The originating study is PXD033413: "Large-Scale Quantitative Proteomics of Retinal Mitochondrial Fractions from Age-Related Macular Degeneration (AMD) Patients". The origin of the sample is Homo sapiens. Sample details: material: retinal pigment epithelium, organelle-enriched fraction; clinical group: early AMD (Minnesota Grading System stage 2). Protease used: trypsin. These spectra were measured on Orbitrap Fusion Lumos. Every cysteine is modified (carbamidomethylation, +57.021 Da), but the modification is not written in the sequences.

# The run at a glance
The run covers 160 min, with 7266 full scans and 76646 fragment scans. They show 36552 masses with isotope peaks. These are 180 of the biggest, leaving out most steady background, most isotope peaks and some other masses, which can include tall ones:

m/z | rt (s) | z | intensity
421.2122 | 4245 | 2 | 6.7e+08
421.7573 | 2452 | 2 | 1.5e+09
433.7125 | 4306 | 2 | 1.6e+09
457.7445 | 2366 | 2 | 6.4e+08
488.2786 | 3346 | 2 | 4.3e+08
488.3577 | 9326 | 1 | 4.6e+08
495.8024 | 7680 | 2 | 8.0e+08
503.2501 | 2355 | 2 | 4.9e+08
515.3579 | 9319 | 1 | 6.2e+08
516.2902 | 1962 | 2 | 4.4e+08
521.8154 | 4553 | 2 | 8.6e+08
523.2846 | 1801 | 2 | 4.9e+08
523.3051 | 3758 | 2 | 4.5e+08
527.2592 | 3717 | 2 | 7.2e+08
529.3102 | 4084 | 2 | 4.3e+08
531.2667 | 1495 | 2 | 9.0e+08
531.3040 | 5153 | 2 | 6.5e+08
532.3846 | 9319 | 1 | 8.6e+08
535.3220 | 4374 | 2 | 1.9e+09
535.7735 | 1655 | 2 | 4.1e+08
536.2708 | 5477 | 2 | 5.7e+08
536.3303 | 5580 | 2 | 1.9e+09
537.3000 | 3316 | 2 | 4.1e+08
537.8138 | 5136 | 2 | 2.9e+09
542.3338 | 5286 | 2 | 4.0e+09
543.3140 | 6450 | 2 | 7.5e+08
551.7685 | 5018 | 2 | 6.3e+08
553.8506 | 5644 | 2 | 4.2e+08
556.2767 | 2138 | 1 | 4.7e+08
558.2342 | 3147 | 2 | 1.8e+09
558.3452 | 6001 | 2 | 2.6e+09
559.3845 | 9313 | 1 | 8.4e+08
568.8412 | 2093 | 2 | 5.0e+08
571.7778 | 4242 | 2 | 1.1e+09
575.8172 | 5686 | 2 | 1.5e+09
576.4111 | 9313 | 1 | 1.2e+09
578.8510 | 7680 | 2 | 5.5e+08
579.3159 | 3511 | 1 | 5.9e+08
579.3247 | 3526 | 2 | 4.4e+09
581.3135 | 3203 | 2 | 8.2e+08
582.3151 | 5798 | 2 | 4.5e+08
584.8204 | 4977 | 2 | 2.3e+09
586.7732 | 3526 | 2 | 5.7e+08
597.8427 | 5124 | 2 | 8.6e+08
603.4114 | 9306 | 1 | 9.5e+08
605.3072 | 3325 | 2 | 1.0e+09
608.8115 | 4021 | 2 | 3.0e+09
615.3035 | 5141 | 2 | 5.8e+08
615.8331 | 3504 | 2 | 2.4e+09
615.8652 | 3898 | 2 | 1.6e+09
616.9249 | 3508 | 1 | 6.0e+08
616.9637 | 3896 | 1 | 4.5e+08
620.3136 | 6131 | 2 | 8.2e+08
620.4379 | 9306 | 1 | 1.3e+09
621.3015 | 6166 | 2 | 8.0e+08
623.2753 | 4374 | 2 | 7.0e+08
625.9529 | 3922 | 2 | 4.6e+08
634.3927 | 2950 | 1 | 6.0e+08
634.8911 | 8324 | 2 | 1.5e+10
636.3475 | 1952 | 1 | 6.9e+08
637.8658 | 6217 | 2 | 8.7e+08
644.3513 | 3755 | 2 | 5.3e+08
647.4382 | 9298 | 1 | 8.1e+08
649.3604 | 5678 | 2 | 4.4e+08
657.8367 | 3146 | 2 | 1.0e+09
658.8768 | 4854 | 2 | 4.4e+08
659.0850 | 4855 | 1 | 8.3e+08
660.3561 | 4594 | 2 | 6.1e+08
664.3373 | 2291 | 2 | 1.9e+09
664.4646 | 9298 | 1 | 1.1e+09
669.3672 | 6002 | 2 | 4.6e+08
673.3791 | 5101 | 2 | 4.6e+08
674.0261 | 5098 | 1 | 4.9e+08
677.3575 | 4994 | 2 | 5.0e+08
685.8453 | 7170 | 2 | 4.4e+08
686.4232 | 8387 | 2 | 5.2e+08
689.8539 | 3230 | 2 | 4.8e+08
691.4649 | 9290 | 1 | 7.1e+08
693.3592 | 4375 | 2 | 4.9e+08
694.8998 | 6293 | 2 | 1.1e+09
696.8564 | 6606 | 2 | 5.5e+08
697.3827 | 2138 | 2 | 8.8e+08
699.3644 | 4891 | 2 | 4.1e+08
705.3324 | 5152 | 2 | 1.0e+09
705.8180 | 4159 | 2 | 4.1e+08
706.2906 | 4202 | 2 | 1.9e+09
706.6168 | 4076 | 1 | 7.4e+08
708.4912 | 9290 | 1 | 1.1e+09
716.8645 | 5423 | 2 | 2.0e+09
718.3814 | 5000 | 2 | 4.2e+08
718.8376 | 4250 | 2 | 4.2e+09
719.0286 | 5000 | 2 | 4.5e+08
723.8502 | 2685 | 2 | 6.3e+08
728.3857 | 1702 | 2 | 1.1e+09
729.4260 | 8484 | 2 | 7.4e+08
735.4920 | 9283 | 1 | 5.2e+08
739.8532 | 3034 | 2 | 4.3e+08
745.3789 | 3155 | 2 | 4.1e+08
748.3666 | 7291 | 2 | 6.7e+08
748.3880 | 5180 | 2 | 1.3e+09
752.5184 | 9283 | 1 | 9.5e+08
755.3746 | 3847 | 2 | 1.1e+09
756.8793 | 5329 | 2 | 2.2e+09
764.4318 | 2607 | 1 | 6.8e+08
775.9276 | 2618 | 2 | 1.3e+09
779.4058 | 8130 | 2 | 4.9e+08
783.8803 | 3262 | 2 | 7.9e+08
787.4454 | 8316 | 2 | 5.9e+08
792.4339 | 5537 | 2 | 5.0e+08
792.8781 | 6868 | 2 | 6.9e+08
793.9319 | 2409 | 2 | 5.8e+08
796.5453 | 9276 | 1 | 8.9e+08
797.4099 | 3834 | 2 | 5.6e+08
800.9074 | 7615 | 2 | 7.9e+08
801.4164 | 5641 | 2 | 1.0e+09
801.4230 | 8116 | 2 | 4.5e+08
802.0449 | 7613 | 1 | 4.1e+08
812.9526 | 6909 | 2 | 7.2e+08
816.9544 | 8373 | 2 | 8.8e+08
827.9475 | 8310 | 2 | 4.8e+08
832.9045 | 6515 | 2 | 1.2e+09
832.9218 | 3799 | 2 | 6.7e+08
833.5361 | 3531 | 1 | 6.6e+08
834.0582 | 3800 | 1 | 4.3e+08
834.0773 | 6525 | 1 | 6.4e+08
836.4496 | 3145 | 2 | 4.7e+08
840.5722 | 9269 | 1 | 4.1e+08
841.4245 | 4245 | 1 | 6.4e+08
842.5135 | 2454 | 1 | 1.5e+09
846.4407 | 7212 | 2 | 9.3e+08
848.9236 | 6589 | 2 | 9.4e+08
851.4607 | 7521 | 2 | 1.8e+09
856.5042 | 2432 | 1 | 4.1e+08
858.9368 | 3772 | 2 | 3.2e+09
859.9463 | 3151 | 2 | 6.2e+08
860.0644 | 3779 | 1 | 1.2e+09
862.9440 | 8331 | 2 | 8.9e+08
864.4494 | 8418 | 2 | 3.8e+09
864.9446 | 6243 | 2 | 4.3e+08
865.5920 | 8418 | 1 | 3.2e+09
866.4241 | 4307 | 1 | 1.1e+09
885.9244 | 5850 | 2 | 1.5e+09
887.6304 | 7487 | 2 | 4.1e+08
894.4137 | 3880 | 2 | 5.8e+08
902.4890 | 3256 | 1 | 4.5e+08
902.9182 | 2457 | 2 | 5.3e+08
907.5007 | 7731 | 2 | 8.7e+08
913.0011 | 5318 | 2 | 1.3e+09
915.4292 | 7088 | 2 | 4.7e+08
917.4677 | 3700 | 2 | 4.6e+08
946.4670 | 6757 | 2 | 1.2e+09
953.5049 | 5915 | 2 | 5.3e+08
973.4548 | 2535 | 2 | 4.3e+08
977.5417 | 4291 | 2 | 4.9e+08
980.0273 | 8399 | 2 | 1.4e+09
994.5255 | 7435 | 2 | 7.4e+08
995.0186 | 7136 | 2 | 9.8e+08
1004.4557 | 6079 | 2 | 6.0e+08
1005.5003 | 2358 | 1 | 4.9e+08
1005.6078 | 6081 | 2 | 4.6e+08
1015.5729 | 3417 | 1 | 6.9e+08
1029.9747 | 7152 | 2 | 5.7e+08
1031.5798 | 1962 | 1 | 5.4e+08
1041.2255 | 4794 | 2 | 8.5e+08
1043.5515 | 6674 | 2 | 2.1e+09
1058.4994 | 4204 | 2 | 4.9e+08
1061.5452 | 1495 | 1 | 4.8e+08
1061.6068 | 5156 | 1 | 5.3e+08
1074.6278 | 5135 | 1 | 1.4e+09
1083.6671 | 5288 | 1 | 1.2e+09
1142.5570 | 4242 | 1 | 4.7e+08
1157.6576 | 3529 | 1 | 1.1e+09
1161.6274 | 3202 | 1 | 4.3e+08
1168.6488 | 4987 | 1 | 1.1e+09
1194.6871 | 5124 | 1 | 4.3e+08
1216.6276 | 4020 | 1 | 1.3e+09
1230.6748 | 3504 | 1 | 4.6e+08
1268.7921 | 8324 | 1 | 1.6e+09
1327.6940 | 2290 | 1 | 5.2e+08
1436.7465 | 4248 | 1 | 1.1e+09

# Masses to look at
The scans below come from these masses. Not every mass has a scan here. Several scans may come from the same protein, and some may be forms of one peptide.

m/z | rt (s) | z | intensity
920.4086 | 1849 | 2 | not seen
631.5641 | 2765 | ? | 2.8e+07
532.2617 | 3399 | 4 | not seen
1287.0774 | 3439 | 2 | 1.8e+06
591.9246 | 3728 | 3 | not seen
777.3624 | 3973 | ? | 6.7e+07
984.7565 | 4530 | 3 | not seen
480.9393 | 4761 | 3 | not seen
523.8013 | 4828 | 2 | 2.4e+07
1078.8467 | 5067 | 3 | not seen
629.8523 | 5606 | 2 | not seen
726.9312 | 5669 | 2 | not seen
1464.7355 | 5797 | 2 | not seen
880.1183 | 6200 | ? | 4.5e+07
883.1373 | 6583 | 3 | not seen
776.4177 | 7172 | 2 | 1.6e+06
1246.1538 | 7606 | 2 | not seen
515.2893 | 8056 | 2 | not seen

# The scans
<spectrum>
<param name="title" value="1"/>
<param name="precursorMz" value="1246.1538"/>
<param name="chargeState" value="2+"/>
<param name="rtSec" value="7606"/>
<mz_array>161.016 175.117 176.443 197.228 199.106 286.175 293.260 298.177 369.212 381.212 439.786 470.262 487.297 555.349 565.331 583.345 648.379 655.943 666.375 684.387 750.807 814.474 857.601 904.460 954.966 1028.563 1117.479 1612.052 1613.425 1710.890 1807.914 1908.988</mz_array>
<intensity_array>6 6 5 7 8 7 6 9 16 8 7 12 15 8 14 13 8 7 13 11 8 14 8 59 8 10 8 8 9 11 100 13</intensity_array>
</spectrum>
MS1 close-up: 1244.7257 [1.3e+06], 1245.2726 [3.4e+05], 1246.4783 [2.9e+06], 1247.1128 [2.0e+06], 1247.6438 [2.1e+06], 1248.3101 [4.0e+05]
Leading candidate: TPSLALTPPQAEQEVDVLDVNVR
Posterior probability: 90%
Runners-up: n/a
Peak identities:
mz,ion
175.12,y1
487.30,y4
814.47,y7
1028.56,y9
1710.89,y15
1807.91,y16
904.46,y16++
1908.99,y17
199.11,b2
470.26,b5
583.35,b6
684.39,b7
381.21,b4-H2O
565.33,b6-H2O
666.38,b7-H2O
555.35,a6
286.18,internal ALT
298.18,internal PSL
369.21,internal PSLA

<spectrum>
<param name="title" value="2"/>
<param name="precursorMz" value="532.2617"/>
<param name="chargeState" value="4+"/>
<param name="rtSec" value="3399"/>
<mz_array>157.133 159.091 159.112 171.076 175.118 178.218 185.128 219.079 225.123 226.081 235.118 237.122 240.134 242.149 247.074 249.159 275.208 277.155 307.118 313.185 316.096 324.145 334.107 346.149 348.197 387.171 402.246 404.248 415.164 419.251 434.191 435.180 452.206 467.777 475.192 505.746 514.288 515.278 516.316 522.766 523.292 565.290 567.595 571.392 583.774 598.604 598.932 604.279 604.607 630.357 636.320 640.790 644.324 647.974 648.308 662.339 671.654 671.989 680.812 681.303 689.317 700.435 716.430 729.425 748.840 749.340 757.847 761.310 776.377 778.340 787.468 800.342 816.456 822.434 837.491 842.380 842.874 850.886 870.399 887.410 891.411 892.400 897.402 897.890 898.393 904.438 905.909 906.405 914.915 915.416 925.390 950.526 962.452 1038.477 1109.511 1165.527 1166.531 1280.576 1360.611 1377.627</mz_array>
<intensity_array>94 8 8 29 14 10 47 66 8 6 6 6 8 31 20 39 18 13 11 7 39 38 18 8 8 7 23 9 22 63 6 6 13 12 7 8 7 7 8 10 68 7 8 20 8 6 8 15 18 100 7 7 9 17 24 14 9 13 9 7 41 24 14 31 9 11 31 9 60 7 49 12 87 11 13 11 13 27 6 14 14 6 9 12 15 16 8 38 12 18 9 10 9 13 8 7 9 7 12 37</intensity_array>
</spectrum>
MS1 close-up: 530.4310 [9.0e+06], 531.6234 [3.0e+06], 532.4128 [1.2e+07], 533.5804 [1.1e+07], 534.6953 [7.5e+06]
Leading candidate: LALQWHPDNFQNEEEKK
Posterior probability: 99%
Runners-up: n/a
Peak identities:
mz,ion
275.21,y2
404.25,y3
662.34,y5
776.38,y6
904.44,y7
1280.58,y10
640.79,y10++
1377.63,y11
689.32,y11++
757.85,y12++
850.89,y13++
567.60,y13+++
914.92,y14++
647.97,y15+++
671.65,y16+++
185.13,b2
515.28,y4-H2O
644.32,y5-H2O
887.41,y7-NH3
1360.61,y11-NH3
748.84,y12-H2O++
749.34,y12-NH3++
842.38,y13-NH3++
905.91,y14-H2O++
906.41,y14-NH3++
962.45,y15-H2O++
157.13,a2
313.19,internal ALQ
452.21,internal QWH
565.29,internal LQWH
159.09,immonium W
648.31,y15+++ isotope
671.99,y16+++ isotope
915.42,y14++ isotope

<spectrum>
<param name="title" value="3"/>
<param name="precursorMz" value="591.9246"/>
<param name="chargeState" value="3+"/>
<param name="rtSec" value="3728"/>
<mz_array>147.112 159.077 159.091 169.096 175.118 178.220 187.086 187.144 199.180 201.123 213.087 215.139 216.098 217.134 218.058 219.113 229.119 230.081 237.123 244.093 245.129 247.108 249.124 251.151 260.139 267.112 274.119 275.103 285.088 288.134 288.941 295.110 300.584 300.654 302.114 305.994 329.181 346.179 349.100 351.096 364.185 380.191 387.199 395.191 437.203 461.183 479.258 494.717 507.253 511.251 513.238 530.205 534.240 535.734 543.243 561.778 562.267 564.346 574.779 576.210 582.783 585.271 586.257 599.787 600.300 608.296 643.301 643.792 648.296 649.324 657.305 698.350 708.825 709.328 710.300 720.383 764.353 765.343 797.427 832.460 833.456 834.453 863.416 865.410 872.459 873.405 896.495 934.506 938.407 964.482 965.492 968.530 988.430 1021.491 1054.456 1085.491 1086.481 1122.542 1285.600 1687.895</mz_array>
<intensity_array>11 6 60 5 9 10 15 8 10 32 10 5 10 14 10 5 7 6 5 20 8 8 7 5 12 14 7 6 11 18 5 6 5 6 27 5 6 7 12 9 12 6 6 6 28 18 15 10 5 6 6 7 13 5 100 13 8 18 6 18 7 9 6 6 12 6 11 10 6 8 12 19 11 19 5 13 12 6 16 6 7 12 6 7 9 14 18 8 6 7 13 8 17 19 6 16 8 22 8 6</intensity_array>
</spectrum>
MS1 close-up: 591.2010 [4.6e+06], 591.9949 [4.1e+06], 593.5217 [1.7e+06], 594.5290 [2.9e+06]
Leading candidate: [Gln->pyro-Glu]-QYWDIPDGTDCHRK
Posterior probability: 99%
Runners-up: n/a
Peak identities:
mz,ion
147.11,y1
600.30,y4
300.65,y4++
873.41,y7
437.20,y7++
988.43,y8
494.72,y8++
1085.49,y9
543.24,y9++
599.79,y10++
657.31,y11++
275.10,b2
461.18,b3
576.21,b4
534.24,y9-H2O++
648.30,y11-H2O++
247.11,a2
586.26,p-NH3+++
159.09,immonium W
Probably co-isolated: GADIMYTGTVDCWRK, 3+, precursor 591.61. Ions: b3 244.09, y4 649.32, y5 764.35, y6 863.42, y8 1021.49, y9 1122.54, y10 1285.60

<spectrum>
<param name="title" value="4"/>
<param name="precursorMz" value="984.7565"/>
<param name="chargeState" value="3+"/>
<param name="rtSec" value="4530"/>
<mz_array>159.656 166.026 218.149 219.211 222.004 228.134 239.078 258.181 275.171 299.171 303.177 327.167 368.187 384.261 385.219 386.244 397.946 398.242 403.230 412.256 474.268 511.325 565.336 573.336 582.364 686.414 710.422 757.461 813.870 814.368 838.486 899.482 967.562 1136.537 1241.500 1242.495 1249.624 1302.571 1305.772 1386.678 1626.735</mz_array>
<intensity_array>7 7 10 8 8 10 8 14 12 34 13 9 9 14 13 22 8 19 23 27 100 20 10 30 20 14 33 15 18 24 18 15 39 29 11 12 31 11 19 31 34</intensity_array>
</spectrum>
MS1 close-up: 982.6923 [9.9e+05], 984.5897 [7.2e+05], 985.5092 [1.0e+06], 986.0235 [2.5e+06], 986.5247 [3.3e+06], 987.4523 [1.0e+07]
Leading candidate: LYCNGDGEWMVPVGACTCATGHEPAAK as its M+1 isotope
Posterior probability: 60%
Runners-up: n/a
Peak identities:
mz,ion
218.15,y2
386.24,y4
1302.57,y12
1626.74,y16
813.87,y16++
814.37,y16++ isotope

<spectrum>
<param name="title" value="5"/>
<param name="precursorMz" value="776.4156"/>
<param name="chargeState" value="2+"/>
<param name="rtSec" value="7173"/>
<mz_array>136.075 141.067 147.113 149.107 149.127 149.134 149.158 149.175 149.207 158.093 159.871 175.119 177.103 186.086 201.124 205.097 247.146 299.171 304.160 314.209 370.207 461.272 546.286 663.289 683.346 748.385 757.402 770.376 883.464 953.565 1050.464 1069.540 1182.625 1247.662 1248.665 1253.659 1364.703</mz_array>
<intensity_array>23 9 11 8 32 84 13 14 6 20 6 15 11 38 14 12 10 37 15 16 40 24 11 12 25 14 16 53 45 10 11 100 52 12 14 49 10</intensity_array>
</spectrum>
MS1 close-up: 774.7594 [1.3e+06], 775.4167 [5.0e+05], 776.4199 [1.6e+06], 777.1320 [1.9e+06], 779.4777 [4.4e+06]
Leading candidate: NALALWLSHLEER
Posterior probability: 99%
Runners-up: n/a
Peak identities:
mz,ion
175.12,y1
304.16,y2
546.29,y4
683.35,y5
770.38,y6
883.46,y7
1069.54,y8
1182.63,y9
1253.66,y10
186.09,b2
299.17,b3
370.21,b4
1248.67,b11
158.09,a2
201.12,internal LS

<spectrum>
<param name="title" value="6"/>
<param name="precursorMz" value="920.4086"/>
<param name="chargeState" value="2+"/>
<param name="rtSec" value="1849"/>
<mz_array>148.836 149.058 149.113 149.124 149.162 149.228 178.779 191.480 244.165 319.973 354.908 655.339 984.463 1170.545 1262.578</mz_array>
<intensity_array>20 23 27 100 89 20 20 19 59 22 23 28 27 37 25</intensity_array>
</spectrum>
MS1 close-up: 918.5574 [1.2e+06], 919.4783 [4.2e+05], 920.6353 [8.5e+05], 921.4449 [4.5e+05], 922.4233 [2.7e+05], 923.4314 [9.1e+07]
Leading candidate: GTGTSEHWVDDEGPQPK
Posterior probability: 90%
Runners-up: n/a
Peak identities:
mz,ion
244.17,y2
655.34,y6
984.46,y9
1170.55,y10

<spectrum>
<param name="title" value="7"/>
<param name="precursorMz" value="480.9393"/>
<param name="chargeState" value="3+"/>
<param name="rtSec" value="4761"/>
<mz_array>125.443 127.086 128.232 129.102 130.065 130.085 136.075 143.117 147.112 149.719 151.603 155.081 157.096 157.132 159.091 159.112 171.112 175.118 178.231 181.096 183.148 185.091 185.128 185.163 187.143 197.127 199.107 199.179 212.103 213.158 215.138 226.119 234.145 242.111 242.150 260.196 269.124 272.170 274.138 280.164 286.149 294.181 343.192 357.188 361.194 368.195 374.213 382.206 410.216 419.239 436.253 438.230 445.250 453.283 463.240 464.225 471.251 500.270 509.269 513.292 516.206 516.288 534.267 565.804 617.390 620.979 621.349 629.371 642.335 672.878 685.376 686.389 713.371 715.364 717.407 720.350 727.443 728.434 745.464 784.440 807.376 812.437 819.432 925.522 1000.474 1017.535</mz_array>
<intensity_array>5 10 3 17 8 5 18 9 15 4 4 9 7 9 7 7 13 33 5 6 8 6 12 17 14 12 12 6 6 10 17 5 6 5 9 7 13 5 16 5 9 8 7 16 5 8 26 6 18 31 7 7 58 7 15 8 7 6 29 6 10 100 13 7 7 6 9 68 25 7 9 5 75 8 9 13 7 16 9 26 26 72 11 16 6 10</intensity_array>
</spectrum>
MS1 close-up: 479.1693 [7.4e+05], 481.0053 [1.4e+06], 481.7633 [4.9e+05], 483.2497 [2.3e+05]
Leading candidate: LRGWEAVLAAAQR
Posterior probability: 99%
Runners-up: n/a
Peak identities:
mz,ion
175.12,y1
374.21,y3
445.25,y4
516.29,y5
629.37,y6
728.43,y7
513.29,b4
642.34,b5
713.37,b6
357.19,b6++
812.44,b7
925.52,b8
286.15,y2-NH3
127.09,b2-NH3++
685.38,a6
784.44,a7
143.12,internal AV-CO
157.13,internal LA-CO
171.11,internal AV
185.13,internal LA
185.16,internal VL-CO
213.16,internal VL
159.09,immonium W

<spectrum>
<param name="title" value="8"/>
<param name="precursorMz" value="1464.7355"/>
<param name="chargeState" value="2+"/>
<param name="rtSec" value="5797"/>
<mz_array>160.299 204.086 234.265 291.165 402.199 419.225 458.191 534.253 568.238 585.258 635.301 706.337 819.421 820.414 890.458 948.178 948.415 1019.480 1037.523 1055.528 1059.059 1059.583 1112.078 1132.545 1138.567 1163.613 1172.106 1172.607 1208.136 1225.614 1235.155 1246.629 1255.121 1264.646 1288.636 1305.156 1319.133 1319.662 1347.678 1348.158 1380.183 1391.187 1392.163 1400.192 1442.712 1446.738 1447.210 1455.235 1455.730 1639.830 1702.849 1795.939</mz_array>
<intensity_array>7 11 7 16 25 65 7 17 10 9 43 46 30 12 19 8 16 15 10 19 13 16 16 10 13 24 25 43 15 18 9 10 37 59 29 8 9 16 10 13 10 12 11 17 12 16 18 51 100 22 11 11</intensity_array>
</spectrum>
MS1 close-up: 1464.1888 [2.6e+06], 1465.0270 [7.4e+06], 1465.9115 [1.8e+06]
Leading candidate: unassigned
A peptide near this m/z would explain some peaks: VANDNAPEHALRPGFLSTFALATDQGSK, 2+, precursor 1464.23. Ions: y3 291.17, y4 419.23, y5 534.25, b6 585.26, y6 635.30, y7 706.34, y8 819.42, y9 890.46, b9 948.42, y10 1037.52, b11 1132.55, y11 1138.57, y12 1225.61, b12 1288.64, b14 1442.71, y16 1639.83, y17 1795.94

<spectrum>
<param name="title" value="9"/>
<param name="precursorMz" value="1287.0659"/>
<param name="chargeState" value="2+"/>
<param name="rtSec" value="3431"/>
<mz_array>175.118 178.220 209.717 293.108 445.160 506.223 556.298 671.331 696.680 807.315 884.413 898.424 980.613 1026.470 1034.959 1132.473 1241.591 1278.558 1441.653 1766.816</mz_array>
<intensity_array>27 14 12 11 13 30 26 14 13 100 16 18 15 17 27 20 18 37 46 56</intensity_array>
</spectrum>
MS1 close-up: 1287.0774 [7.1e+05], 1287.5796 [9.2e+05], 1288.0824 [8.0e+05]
Leading candidate: KFDDGEDPLDAESQQGGGGNPFHR
Posterior probability: 90%
Runners-up: n/a
Peak identities:
mz,ion
175.12,y1
556.30,y4
898.42,y9
1441.65,y14
1766.82,y17
506.22,b4
807.32,b7
1132.47,b10
1278.56,p-NH3++

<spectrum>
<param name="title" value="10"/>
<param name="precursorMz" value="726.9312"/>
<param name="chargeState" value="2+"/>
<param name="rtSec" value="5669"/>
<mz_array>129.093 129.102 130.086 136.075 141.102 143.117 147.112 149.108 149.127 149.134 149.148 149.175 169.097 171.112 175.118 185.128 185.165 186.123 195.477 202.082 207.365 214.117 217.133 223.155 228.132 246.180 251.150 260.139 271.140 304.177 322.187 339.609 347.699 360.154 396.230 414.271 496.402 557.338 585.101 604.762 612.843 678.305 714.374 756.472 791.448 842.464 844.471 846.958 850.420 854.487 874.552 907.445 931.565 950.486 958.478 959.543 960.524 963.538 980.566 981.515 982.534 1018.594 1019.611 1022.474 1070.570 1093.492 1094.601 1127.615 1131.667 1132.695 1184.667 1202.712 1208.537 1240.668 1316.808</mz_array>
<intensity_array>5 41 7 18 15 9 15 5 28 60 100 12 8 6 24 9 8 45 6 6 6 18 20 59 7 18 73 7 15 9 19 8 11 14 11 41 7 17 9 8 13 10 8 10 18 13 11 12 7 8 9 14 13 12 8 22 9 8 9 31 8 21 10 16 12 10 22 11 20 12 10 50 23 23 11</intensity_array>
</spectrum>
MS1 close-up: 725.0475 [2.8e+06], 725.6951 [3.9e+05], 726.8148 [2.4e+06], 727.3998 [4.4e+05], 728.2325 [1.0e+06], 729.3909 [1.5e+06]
Leading candidate: HLALSGPTFGIIVK
Posterior probability: 99%
Runners-up: n/a
Peak identities:
mz,ion
147.11,y1
246.18,y2
874.55,y8
931.57,y9
1018.59,y10
1131.67,y11
1202.71,y12
251.15,b2
322.19,b3
981.52,b10
1094.60,b11
129.10,y1-H2O
130.09,y1-NH3
557.34,y11-H2O++
304.18,b3-H2O
223.16,a2
Probably co-isolated: NVGLDIEAEVPAVK, 2+, precursor 727.40. Ions: b2 214.12, b3 271.14, y4 414.27, y8 842.46, y10 1070.57

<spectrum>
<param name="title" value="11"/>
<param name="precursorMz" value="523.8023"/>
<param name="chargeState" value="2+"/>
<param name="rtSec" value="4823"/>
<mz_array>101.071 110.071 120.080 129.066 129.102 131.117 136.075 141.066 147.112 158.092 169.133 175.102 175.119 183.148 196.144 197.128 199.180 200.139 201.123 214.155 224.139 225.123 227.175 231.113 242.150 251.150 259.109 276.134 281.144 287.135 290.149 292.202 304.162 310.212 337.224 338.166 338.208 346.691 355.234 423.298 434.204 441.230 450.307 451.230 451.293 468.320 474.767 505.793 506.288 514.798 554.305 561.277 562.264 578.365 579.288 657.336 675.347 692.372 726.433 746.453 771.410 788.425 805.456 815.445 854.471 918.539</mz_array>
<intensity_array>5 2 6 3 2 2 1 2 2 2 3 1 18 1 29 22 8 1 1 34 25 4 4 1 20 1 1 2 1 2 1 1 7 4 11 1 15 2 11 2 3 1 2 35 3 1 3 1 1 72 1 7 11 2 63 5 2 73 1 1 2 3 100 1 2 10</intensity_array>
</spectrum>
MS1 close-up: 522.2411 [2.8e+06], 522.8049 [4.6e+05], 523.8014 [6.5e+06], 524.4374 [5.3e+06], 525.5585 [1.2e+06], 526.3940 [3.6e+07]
Leading candidate: QLLLQFER
Posterior probability: 99%
Runners-up: n/a
Peak identities:
mz,ion
175.12,y1
304.16,y2
451.23,y3
579.29,y4
290.15,y4++
692.37,y5
346.69,y5++
805.46,y6
918.54,y7
242.15,b2
355.23,b3
468.32,b4
158.09,y1-NH3
287.14,y2-NH3
434.20,y3-NH3
561.28,y4-H2O
562.26,y4-NH3
281.14,y4-H2O++
675.35,y5-NH3
788.43,y6-NH3
224.14,b2-H2O
225.12,b2-NH3
337.22,b3-H2O
338.21,b3-NH3
450.31,b4-H2O
451.29,b4-NH3
578.37,b5-H2O
854.47,b7-H2O
101.07,a1
214.16,a2
514.80,p-H2O++
199.18,internal LL-CO
227.18,internal LL
276.13,internal QF
120.08,immonium F

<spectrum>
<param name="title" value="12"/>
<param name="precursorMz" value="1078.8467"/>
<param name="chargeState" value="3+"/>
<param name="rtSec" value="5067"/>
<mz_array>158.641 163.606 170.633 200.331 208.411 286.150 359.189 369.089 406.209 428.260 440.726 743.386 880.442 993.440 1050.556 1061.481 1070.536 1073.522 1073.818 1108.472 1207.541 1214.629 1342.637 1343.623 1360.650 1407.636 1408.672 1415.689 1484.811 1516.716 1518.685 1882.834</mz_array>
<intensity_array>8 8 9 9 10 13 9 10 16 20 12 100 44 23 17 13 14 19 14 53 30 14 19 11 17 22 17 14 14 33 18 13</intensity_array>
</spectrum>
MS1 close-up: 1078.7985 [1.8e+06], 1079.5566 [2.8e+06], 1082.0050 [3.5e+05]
Leading candidate: ERPISMINEASNYNVTSDYAVHPMSPVGR
Posterior probability: 90%
Runners-up: n/a
Peak identities:
mz,ion
428.26,y4
743.39,y7
880.44,y8
440.73,y8++
1050.56,y10
1415.69,y13
1516.72,y14
286.15,b2
1070.54,b9
1342.64,b12
1360.65,b24++

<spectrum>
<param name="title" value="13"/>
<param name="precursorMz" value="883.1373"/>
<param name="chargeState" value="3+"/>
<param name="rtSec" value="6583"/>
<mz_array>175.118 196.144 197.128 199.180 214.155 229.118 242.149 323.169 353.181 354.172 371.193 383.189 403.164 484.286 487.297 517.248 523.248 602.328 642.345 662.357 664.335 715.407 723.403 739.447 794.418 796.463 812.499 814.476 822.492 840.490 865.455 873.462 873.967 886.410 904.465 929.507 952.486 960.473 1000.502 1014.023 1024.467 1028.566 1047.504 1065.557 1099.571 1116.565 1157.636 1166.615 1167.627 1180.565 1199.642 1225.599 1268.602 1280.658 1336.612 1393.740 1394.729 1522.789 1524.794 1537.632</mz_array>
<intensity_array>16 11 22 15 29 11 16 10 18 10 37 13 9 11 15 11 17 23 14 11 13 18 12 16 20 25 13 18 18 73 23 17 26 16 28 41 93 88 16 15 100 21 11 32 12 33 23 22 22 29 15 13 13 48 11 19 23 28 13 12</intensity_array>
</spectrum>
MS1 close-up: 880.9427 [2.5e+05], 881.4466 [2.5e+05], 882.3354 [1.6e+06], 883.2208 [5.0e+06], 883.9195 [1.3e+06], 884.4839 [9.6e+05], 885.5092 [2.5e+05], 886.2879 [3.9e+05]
Compared with scan 1, the neutral mass is about 156.10 Da heavier. Shared peaks include that scan's y1, y4, y7, y9 and y16++. Moved by the same mass: scan 1's b6 to 739.45 (b7 here), b7 to 840.49 (b8 here).
Leading candidate: RTPSLALTPPQAEQEVDVLDVNVR
Posterior probability: 90%
Runners-up: n/a
Peak identities:
mz,ion
175.12,y1
487.30,y4
602.33,y5
715.41,y6
814.48,y7
929.51,y8
1028.57,y9
1157.64,y10
904.47,y16++
739.45,b7
840.49,b8
796.46,y7-H2O
822.49,b8-H2O
812.50,a8
323.17,internal PPQ
523.25,internal PPQAE

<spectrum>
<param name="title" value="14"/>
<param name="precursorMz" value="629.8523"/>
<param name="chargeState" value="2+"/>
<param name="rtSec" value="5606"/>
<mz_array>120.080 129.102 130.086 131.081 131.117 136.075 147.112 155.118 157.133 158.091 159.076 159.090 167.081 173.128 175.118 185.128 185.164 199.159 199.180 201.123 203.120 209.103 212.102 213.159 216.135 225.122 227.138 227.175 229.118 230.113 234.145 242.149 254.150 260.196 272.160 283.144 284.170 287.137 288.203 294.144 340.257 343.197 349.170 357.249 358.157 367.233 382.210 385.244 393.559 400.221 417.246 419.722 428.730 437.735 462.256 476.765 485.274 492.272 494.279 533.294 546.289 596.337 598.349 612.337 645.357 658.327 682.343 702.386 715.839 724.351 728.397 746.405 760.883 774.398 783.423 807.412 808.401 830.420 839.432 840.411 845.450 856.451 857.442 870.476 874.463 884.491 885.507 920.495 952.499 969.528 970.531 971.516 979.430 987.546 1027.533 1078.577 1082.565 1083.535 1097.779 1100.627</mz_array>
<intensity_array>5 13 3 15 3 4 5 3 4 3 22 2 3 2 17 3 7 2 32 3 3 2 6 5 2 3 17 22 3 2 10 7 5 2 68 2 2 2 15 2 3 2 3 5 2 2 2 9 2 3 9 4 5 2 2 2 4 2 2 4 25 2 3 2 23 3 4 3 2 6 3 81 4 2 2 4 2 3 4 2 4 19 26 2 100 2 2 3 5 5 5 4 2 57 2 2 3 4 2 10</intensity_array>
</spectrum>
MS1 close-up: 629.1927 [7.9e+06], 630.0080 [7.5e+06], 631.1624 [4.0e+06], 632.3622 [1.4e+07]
Leading candidate: SALLQTVEELR
Posterior probability: 99%
Runners-up: n/a
Peak identities:
mz,ion
175.12,y1
288.20,y2
417.25,y3
546.29,y4
645.36,y5
746.41,y6
874.46,y7
437.74,y7++
987.55,y8
494.28,y8++
1100.63,y9
159.08,b2
272.16,b3
385.24,b4
158.09,y1-NH3
400.22,y3-NH3
728.40,y6-H2O
856.45,y7-H2O
857.44,y7-NH3
428.73,y7-H2O++
969.53,y8-H2O
485.27,y8-H2O++
254.15,b3-H2O
367.23,b4-H2O
596.34,b6-H2O
131.08,a2
357.25,a4
157.13,internal AL-CO
173.13,internal TV-CO
185.13,internal AL
199.18,internal LL-CO
201.12,internal TV
212.10,internal QT-H2O
227.18,internal LL
229.12,internal VE
230.11,internal QT
242.15,internal LQ
343.20,internal LQT
358.16,internal VEE
970.53,y8-H2O isotope

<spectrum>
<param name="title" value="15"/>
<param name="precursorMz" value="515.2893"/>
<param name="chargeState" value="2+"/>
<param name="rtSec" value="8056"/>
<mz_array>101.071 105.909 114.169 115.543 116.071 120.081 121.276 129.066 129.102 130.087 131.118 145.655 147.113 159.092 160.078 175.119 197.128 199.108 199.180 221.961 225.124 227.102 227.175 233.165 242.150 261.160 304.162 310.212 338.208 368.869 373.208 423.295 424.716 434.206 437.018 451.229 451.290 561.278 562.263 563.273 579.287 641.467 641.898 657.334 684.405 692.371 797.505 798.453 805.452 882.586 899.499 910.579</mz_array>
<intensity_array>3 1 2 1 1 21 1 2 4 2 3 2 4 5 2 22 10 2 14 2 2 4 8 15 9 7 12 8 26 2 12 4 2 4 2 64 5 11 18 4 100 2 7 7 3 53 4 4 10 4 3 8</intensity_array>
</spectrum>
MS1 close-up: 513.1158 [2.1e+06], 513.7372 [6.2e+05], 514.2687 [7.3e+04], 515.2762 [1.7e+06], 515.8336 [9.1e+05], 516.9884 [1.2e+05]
Compared with scan 11, the neutral mass is about 17.03 Da lighter. Shared peaks include scan 11's y1, y2, y3, y4, y5 and y6. Shifted by that mass: scan 11's b2 to 225.12, b3 to 338.21, b4 to 451.29.
Leading candidate: [Gln->pyro-Glu]-QLLLQFER
Posterior probability: 99%
Runners-up: n/a
Peak identities:
mz,ion
175.12,y1
304.16,y2
451.23,y3
579.29,y4
692.37,y5
805.45,y6
225.12,b2
338.21,b3
451.29,b4
434.21,y3-NH3
561.28,y4-H2O
562.26,y4-NH3
197.13,a2
310.21,a3
423.30,a4
199.18,internal LL-CO
227.18,internal LL
242.15,internal LQ
101.07,immonium Q
120.08,immonium F

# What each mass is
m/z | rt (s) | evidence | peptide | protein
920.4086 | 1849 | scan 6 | GTGTSEHWVDDEGPQPK | NOTCH2
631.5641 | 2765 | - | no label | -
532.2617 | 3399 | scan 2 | LALQWHPDNFQNEEEKK | DNAJC3
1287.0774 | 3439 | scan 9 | KFDDGEDPLDAESQQGGGGNPFHR | DNAJC3
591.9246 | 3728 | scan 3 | [Gln->pyro-Glu]-QYWDIPDGTDCHRK | NDUFA11
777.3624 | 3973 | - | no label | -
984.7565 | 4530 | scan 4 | LYCNGDGEWMVPVGACTCATGHEPAAK as its M+1 isotope (uncertain) | EPHB3, if the peptide is right
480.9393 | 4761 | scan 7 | LRGWEAVLAAAQR | RETREG2
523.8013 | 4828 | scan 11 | QLLLQFER | PI4K2A
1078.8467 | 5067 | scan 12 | ERPISMINEASNYNVTSDYAVHPMSPVGR | PLEKHA5
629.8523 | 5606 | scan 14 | SALLQTVEELR | TBC1D1
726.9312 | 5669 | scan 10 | HLALSGPTFGIIVK | ATP13A2
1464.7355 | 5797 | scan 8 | no label | -
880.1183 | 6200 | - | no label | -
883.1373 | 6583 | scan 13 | RTPSLALTPPQAEQEVDVLDVNVR | NOTCH2
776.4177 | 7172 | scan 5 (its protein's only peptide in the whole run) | NALALWLSHLEER | SAMD4B (rests on one peptide)
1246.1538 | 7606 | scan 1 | TPSLALTPPQAEQEVDVLDVNVR | NOTCH2
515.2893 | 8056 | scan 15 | [Gln->pyro-Glu]-QLLLQFER | PI4K2A

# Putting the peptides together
- Scans 1, 6 and 13: 3 peptides of Neurogenic locus notch homolog protein 2 (NOTCH2, Q04721). These scans cover residues 1751-1767 and 1801-1824 of its 2471 residues.
- Scans 2 and 9: 2 peptides of DnaJ homolog subfamily C member 3 (DNAJC3, Q13217). These scans cover residues 417-433 and 457-480 of its 504 residues.